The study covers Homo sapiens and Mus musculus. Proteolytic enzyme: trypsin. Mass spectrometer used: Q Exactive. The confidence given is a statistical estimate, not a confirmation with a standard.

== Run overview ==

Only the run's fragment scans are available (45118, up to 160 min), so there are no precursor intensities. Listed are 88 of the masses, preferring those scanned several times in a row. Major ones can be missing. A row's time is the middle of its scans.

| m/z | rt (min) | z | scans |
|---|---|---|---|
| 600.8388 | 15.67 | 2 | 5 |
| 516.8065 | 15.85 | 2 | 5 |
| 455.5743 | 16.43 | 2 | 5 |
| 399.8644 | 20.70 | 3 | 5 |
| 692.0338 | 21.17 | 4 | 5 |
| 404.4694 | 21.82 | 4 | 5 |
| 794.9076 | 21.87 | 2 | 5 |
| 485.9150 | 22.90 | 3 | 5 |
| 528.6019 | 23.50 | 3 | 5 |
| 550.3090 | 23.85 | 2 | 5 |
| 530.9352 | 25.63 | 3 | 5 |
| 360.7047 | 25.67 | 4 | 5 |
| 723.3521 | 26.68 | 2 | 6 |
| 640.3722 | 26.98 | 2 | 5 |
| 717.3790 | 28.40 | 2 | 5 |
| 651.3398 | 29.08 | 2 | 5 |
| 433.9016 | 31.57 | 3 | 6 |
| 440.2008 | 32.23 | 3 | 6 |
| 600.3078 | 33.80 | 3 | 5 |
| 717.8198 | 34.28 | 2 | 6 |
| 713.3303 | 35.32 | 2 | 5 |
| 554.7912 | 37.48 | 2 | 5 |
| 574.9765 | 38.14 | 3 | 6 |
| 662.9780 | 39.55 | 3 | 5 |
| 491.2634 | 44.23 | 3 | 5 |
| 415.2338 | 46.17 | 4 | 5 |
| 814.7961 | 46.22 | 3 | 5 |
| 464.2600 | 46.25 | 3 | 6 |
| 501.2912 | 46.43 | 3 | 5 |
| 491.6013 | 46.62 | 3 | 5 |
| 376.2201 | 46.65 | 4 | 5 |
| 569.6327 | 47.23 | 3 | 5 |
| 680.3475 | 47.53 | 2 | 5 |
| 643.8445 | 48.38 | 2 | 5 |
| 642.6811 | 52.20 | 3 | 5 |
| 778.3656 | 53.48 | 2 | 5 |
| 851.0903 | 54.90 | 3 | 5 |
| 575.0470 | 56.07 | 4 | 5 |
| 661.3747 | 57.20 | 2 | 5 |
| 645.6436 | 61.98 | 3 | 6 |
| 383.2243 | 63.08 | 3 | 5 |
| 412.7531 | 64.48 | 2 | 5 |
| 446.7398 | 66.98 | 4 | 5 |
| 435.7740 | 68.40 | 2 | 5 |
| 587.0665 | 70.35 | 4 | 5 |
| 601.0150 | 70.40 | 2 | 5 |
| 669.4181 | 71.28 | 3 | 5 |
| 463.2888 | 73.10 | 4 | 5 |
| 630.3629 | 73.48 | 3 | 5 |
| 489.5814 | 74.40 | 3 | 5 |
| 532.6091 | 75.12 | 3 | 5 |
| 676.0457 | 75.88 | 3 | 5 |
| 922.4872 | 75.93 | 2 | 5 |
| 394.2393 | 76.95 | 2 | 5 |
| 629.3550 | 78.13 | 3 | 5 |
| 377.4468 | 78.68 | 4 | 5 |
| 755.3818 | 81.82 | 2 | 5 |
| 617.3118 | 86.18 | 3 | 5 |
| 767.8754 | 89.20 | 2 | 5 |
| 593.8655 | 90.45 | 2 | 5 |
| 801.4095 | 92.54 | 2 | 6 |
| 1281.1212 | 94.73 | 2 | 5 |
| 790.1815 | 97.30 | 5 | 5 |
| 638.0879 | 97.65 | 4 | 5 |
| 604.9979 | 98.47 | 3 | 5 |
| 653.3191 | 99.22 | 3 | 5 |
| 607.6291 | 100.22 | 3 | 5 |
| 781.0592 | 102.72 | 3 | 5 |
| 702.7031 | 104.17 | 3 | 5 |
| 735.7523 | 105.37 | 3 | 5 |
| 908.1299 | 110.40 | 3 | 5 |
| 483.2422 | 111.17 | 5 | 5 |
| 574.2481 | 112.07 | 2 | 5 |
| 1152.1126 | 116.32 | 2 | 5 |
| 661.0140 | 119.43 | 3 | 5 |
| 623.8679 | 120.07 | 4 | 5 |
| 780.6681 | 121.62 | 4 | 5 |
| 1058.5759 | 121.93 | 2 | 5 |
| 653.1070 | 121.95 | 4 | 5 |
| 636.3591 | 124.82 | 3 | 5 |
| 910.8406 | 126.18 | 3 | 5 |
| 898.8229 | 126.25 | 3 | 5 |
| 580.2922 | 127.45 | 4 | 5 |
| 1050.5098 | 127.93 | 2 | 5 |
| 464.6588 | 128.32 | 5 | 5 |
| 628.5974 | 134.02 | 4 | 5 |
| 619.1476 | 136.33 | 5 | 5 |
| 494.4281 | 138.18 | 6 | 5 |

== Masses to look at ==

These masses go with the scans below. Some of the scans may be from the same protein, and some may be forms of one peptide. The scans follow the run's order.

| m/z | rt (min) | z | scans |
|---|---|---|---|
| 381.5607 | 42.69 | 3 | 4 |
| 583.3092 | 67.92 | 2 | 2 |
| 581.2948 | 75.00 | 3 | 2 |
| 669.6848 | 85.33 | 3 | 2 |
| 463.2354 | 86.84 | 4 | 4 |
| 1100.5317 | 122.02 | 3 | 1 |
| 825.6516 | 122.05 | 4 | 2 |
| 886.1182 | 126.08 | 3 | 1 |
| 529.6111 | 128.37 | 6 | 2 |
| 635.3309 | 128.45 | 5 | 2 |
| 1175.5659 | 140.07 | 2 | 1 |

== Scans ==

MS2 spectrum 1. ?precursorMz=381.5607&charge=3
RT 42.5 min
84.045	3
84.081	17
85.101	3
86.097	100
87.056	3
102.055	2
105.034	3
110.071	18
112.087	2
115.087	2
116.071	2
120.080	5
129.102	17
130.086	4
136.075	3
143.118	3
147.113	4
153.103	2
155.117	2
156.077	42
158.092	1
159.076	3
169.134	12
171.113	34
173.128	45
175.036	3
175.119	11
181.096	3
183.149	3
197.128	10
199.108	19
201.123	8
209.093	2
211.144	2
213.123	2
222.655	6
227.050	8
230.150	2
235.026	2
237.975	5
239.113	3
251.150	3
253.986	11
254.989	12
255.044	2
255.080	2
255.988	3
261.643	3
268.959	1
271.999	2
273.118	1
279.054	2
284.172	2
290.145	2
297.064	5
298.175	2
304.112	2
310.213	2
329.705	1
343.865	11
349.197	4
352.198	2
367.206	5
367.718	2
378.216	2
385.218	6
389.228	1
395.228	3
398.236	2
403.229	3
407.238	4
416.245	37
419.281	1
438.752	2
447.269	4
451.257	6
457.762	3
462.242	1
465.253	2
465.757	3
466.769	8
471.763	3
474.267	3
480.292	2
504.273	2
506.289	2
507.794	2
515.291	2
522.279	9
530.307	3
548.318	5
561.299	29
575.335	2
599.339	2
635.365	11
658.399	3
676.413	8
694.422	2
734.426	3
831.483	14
Assignment: IPTPVIHTKH [0.99]
Protein: Creatine kinase U-type, mitochondrial (CKMT1A, P12532)
Peak labels: immonium K-17 (84.081); immonium L/I (86.097); immonium H (110.071); y1 (156.077); a2 (183.149); b2 (211.144); y4^2 (261.643); y2 (284.172); internal TPV (298.175); internal PVI (310.213); y9^3 (343.865); internal IHT (352.198); y3-18 (367.206); y6^2 (367.718); y3 (385.218); internal PTPV (395.228); y7-18^2 (407.238); y7^2 (416.245); internal PVIH (447.269); y8-18^2 (457.762); y8^2 (466.769); internal IHTK (480.292); y9-18^2 (506.289); y9^2 (515.291); y4 (522.279); internal PVIHT (548.318); y5 (635.365); internal PVIHTK (676.413); y6 (734.426); y7 (831.483)

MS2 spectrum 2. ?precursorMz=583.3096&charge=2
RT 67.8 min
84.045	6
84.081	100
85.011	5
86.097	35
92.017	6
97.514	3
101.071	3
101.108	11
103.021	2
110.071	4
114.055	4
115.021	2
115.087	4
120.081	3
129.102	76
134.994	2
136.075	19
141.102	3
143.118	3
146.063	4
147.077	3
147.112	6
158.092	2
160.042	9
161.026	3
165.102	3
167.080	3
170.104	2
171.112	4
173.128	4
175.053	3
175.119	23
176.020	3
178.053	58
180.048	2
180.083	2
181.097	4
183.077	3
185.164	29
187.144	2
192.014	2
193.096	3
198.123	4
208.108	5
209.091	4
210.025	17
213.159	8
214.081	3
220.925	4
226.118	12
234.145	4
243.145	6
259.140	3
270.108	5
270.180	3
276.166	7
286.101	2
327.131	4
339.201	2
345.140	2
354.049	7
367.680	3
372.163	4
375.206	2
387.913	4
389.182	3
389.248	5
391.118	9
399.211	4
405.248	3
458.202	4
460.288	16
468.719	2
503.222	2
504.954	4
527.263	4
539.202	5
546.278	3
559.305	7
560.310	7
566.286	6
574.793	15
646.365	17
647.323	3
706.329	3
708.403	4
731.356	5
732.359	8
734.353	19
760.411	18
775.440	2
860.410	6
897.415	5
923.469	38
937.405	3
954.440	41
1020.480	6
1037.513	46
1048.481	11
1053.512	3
Assignment: KNYNWAITR [0.99]
Protein: Small ribosomal subunit protein mS26 (MRPS26, Q9BYN8)
Peak labels: immonium K-17 (84.081); immonium L/I (86.097); a1 (101.108); immonium Y (136.075); y1-17 (158.092); y1 (175.119); b2-17 (226.118); b2 (243.145); y2-17 (259.140); y2 (276.166); internal NWA (372.163); b6^2 (389.182); y3 (389.248); y4 (460.288); b4-17 (503.222); p-17^2 (574.793); y5 (646.365); b5 (706.329); y6 (760.411); y7 (923.469); y8-17 (1020.480); y8 (1037.513)

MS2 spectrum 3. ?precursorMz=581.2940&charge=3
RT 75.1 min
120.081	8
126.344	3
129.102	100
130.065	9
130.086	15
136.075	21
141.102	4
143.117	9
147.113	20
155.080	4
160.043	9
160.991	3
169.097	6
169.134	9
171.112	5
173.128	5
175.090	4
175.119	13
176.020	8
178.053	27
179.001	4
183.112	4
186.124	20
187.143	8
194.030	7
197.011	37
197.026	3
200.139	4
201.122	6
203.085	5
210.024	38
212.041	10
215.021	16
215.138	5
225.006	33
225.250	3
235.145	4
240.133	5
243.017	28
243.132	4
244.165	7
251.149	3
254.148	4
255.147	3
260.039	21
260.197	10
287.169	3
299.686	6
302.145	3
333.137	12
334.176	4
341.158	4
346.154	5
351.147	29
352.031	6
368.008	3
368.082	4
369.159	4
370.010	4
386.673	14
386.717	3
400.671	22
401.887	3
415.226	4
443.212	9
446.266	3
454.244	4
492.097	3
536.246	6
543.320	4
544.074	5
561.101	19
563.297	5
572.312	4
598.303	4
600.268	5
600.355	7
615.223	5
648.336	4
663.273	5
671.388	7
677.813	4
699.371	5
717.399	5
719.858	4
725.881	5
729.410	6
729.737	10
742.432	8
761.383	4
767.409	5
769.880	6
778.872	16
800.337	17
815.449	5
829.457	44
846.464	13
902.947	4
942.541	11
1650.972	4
Assignment: GKC(+57.02)TTDHISAAGPWLK [0.99]
Protein: Aconitate hydratase, mitochondrial (ACO2, Q99798)
Peak labels: y1-18 (129.102); y1-17 (130.086); y1 (147.113); b2-17 (169.097); b2 (186.124); y2 (260.197); internal GPW (341.158); b3 (346.154); b7^2 (400.671); y8^2 (415.226); internal GPWL (454.244); b10^2 (536.246); y4 (543.320); b12^2 (600.268); y5 (600.355); y12^2 (648.336); b6 (663.273); y6 (671.388); y7 (742.432); y14-18^2 (769.880); y14^2 (778.872); b7 (800.337); y8 (829.457); y9 (942.541)

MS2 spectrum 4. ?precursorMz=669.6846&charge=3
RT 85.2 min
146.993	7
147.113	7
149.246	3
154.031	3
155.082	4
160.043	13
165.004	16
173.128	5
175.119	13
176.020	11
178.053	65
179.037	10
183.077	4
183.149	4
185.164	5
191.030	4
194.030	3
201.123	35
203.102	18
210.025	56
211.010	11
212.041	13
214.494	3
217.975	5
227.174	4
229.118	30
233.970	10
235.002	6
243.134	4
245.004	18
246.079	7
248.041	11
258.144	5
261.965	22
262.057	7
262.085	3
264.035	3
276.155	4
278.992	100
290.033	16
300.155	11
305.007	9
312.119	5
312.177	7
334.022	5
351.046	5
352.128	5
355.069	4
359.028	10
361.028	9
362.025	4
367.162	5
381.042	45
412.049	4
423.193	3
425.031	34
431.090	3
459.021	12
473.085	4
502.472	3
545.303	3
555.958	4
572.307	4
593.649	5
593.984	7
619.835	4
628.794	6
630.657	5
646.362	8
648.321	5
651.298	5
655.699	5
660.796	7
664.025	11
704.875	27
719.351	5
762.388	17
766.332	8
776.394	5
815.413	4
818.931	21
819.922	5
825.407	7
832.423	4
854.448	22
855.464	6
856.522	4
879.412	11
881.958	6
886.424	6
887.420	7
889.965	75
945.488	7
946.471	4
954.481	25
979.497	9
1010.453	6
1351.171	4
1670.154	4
Assignment: VEAALDSRKNYNWAITR [0.99]
Protein: Small ribosomal subunit protein mS26 (MRPS26, Q9BYN8)
Peak labels: y1 (175.119); a2 (201.123); b2 (229.118); b3 (300.155); y15^3 (593.649); y15^3 iso1 (593.984); y5 (646.362); y11^2 (704.875); y12^2 (762.388); y13^2 (818.931); b8-17 (825.407); y14^2 (854.448); y15^2 (889.965); y16-18^2 (945.488); y16^2 (954.481)

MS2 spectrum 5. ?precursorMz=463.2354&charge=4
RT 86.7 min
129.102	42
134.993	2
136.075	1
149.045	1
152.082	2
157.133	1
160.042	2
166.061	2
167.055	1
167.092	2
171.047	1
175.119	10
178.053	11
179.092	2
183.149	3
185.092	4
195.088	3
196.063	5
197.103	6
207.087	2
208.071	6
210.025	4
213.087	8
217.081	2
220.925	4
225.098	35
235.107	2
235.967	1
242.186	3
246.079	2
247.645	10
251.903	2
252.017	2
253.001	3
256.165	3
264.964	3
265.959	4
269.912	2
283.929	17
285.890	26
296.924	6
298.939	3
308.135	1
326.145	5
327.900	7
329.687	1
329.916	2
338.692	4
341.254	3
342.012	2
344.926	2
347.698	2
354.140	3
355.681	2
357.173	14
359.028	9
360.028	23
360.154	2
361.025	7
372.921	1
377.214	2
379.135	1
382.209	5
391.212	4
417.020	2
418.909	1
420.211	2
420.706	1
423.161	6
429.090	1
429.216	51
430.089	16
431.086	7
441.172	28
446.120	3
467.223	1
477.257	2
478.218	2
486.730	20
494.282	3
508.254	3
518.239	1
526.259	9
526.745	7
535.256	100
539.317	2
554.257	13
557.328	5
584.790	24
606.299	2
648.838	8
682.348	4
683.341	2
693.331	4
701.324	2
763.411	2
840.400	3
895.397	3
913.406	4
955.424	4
Assignment: no peptide assigned

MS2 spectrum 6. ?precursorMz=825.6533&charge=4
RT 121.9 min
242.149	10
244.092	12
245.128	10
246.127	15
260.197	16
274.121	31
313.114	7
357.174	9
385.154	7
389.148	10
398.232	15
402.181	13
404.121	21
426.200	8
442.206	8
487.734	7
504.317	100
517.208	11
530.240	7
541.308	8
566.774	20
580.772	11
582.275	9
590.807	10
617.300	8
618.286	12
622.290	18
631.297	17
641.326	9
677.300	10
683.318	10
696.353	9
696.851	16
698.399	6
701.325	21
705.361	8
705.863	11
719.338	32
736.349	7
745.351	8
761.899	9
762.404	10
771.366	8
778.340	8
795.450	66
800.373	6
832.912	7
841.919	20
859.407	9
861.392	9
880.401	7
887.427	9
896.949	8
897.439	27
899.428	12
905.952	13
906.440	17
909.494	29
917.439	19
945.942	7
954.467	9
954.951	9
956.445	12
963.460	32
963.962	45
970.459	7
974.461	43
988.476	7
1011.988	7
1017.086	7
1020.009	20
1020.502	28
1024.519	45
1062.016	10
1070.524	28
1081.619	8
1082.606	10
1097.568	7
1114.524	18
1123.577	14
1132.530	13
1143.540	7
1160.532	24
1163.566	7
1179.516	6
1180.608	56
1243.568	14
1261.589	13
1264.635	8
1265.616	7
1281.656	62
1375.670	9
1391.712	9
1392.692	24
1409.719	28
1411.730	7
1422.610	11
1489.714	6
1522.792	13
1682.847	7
Assignment: LC(+57.02)DKTTPTGWTLDQC(+57.02)IQTGVDNPGHPFIK [0.99]
Protein: Creatine kinase U-type, mitochondrial (CKMT1A, P12532) (or a close relative)
Peak labels: internal IQ (242.149); internal DQ (244.092); internal PF (245.128); a2 (246.127); y2 (260.197); b2 (274.121); internal LDQ (357.174); b3 (389.148); y7^2 (398.232); internal QC(+57.02)I (402.181); internal DQC(+57.02) (404.121); internal VDNP (426.200); internal PTGW (442.206); b9^2 (487.734); y4 (504.317); internal LDQC(+57.02) (517.208); internal QC(+57.02)IQ (530.240); b10^2 (580.772); y11^2 (590.807); b5 (618.286); b11-18^2 (622.290); b11^2 (631.297); y12^2 (641.326); y13-18^2 (696.353); y13-17^2 (696.851); y6 (698.399); b6-18 (701.325); y13^2 (705.361); y13^2 iso1 (705.863); b6 (719.338); b13-18^2 (736.349); b13^2 (745.351); y14^2 (761.899); y14^2 iso1 (762.404); y7 (795.450); b14-18^2 (800.373); y15-18^2 (832.912); y15^2 (841.919); y16-18^2 (896.949); y16-17^2 (897.439); b8-18 (899.428); y16^2 (905.952); y8 (909.494); b8 (917.439); b16^2 (945.942); y17-17^2 (954.951); b9-18 (956.445); y17^2 (963.460); y17^2 iso1 (963.962); b9 (974.461); y18^2 (1020.009); y18^2 iso1 (1020.502); y9 (1024.519); y19-17^2 (1062.016); y19^2 (1070.524); y10 (1123.577); b10 (1160.532); y20^2 (1163.566); y11 (1180.608); b11-18 (1243.568); b11 (1261.589); y12-17 (1264.635); y12 (1281.656); y13-18 (1391.712); y13-17 (1392.692); y13 (1409.719); y14 (1522.792)

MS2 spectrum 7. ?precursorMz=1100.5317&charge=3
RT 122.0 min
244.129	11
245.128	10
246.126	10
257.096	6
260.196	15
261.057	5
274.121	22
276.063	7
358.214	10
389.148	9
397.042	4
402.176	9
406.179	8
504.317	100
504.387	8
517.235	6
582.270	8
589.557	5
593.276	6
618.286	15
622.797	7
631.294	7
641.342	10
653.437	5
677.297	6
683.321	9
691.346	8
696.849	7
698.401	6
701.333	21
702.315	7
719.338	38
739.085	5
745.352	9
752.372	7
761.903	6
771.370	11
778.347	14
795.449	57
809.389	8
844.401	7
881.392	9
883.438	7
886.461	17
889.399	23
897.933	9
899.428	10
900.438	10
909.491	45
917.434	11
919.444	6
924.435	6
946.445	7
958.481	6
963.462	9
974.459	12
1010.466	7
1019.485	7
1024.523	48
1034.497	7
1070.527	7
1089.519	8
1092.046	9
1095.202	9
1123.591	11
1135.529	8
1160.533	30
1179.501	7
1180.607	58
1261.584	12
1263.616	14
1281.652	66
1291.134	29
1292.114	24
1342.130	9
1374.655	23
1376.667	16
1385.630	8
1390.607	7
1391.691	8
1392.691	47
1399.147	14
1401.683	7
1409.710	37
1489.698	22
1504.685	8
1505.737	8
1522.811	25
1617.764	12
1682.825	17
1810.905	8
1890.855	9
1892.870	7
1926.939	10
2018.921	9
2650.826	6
The same neutral mass as scan 6, at another charge and at about the same time. Shared peaks include that scan's y10, y11, y12, y13, y14, y14^2, y17^2 and y19^2.
Assignment: LC(+57.02)DKTTPTGWTLDQC(+57.02)IQTGVDNPGHPFIK [0.99]
Protein: Creatine kinase U-type, mitochondrial (CKMT1A, P12532) (or a close relative)
Peak labels: internal DK (244.129); internal PF (245.128); a2 (246.126); y2 (260.196); b2 (274.121); internal C(+57.02)D (276.063); internal PFI (358.214); b3 (389.148); internal NPGH (406.179); y4 (504.317); b4 (517.235); b5 (618.286); b11^2 (631.294); y12^2 (641.342); a6 (691.346); y13-17^2 (696.849); y6 (698.401); b6-18 (701.333); b6-17 (702.315); b6 (719.338); b13^2 (745.352); y14^2 (761.903); y7 (795.449); b14^2 (809.389); b15^2 (889.399); b8-18 (899.428); b8-18 iso1 (900.438); y8 (909.491); b8 (917.434); y17^2 (963.462); b9 (974.459); y9 (1024.523); y19^2 (1070.527); y10 (1123.591); b10 (1160.533); y11 (1180.607); b11 (1261.584); y12 (1281.652); y23^2 (1291.134); b12 (1374.655); y13-18 (1391.691); y13-17 (1392.691); y13 (1409.710); b13 (1489.698); y14 (1522.811); b14 (1617.764); y15 (1682.825); y16 (1810.905); b16 (1890.855); b17 (2018.921)

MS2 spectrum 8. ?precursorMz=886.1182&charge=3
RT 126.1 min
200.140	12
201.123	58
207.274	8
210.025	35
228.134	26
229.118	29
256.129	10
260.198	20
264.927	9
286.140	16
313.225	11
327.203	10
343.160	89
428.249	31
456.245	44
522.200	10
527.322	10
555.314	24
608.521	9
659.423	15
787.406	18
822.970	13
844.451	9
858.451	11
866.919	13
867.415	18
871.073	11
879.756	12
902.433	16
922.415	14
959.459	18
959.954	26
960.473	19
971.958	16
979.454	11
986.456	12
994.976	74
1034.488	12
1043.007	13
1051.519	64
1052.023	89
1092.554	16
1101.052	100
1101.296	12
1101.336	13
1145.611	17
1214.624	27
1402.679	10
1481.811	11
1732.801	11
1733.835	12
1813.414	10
Assignment: DLGGIVLANAC(+57.02)GPC(+57.02)IGQWDRKDIK [0.99]
Protein: Aconitate hydratase, mitochondrial (ACO2, Q99798)
Peak labels: a2 (201.123); internal LGG (228.134); b2 (229.118); y2 (260.198); b3 (286.140); internal GGIV (327.203); b4 (343.160); a5 (428.249); b5 (456.245); a6 (527.322); b6 (555.314); y5 (659.423); y14^2 (866.919); y14^2 iso1 (867.415); y15^2 (902.433); y16^2 (959.459); y16^2 iso1 (959.954); y17-17^2 (986.456); y17^2 (994.976); y18-17^2 (1043.007); y18^2 (1051.519); y18^2 iso1 (1052.023); y19^2 (1101.052); y9 (1145.611); y22^2 (1214.624)

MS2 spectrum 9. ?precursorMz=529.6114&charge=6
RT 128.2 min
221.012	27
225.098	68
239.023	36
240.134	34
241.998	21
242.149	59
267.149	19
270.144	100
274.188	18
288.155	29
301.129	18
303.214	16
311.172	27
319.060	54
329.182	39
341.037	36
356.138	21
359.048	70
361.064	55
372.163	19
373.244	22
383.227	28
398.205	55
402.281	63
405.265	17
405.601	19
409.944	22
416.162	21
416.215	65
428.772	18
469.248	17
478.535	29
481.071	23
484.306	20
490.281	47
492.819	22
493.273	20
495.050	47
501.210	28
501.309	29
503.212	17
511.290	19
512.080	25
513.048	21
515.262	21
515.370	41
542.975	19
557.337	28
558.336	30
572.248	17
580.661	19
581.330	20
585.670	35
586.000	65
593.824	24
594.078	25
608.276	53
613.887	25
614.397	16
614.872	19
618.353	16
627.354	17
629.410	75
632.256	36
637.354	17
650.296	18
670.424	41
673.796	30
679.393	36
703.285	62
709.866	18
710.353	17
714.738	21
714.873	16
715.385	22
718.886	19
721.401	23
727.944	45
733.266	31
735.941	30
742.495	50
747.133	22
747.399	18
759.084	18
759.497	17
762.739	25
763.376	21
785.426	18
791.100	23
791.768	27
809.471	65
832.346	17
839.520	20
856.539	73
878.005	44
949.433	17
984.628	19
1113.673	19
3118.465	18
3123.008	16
Assignment: VAMSHFEPNEYIHYDLLEKNINIVRK [0.99]
Protein: Aconitate hydratase, mitochondrial (ACO2, Q99798)
Peak labels: y2 (303.214); internal MSH (356.138); y3 (402.281); y7^2 (428.772); y8-17^2 (484.306); y8^2 (492.819); internal SHFE (501.210); y4 (515.370); y9^2 (557.337); y14^3 (585.670); y14^3 iso1 (586.000); y10^2 (613.887); y5 (629.410); y11^2 (670.424); y12^2 (727.944); y6 (742.495); y19^3 (791.100); y13^2 (809.471); y7-17 (839.520); y7 (856.539); y14^2 (878.005); y8 (984.628); y9 (1113.673)

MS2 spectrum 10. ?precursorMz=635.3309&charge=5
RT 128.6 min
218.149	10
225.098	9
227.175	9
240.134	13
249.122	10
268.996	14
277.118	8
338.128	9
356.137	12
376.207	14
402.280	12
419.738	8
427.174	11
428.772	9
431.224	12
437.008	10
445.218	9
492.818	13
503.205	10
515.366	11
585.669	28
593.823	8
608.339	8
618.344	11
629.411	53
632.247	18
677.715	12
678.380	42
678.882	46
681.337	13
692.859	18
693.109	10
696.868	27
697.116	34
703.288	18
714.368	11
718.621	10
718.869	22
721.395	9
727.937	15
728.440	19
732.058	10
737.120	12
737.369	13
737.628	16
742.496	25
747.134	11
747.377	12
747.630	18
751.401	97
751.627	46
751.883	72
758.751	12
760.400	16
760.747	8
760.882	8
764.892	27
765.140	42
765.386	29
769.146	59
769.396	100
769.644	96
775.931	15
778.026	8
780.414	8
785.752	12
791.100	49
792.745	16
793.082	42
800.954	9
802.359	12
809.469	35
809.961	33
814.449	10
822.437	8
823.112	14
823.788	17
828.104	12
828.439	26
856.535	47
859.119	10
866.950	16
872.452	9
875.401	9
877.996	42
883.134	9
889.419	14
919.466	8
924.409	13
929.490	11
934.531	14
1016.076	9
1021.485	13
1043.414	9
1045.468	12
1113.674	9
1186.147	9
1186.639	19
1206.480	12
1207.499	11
Same neutral mass as scan 9, at another charge and at about the same time. The peaks in common include scan 9's y7^2, y8^2, y9, y12^2, y13^2, y14^2, y14^3 and y19^3.
Assignment: VAMSHFEPNEYIHYDLLEKNINIVRK [0.99]
Protein: Aconitate hydratase, mitochondrial (ACO2, Q99798)
Peak labels: internal MSH-18 (338.128); internal MSH (356.137); y3 (402.280); internal AMSH (427.174); y7^2 (428.772); y8^2 (492.818); internal MSHF (503.205); y4 (515.366); y14^3 (585.669); y5 (629.411); y16^3 (677.715); y12^2 (727.937); y12^2 iso1 (728.440); y6 (742.496); y18^3 (758.751); y19^3 (791.100); y13-17^2 (800.954); b7 (802.359); y13^2 (809.469); y7 (856.535); y14^2 (877.996); y21^3 (883.134); y15^2 (934.531); y16^2 (1016.076); b17-18^2 (1021.485); y9 (1113.674); y19^2 (1186.147); y19^2 iso1 (1186.639)

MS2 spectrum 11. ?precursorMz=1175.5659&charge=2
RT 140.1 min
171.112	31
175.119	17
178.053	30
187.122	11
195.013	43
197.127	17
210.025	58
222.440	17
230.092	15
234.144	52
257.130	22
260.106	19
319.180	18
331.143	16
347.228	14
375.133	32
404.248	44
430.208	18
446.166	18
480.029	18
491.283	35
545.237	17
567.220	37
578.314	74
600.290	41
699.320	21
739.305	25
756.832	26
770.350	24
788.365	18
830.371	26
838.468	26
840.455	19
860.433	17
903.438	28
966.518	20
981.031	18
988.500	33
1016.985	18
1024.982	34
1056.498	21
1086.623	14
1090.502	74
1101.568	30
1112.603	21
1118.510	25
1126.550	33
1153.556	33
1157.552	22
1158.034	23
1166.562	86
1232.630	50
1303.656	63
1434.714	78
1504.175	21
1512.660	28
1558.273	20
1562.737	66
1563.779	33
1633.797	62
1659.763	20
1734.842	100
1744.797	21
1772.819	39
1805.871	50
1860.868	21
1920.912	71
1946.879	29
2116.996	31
Assignment: unassigned

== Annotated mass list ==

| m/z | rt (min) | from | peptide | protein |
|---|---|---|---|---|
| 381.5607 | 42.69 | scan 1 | IPTPVIHTKH | CKMT1A |
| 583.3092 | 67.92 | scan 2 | KNYNWAITR | MRPS26 |
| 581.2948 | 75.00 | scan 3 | GKC(+57.02)TTDHISAAGPWLK | ACO2 |
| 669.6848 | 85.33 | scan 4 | VEAALDSRKNYNWAITR | MRPS26 |
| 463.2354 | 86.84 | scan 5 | unassigned | - |
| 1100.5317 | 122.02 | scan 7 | LC(+57.02)DKTTPTGWTLDQC(+57.02)IQTGVDNPGHPFIK | CKMT1A (or a close relative) |
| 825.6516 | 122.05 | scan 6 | LC(+57.02)DKTTPTGWTLDQC(+57.02)IQTGVDNPGHPFIK | CKMT1A (or a close relative) |
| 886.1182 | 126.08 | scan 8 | DLGGIVLANAC(+57.02)GPC(+57.02)IGQWDRKDIK | ACO2 |
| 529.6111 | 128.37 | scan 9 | VAMSHFEPNEYIHYDLLEKNINIVRK | ACO2 |
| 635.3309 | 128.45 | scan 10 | VAMSHFEPNEYIHYDLLEKNINIVRK | ACO2 |
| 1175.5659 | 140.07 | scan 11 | unassigned | - |

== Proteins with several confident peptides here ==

- Scans 1, 6 and 7: 2 peptides of Creatine kinase U-type, mitochondrial (CKMT1A, P12532). These scans cover residues 75-103 and 408-417 of its 417 residues. 1 of the peptides could also come from a close relative.
- Scans 2 and 4: 2 peptides of Small ribosomal subunit protein mS26 (MRPS26, Q9BYN8). These scans cover residues 177-193 of its 205 residues.
- Scans 3, 8, 9 and 10: 3 peptides of Aconitate hydratase, mitochondrial (ACO2, Q99798). These scans cover residues 32-57, 438-461 and 590-605 of its 780 residues.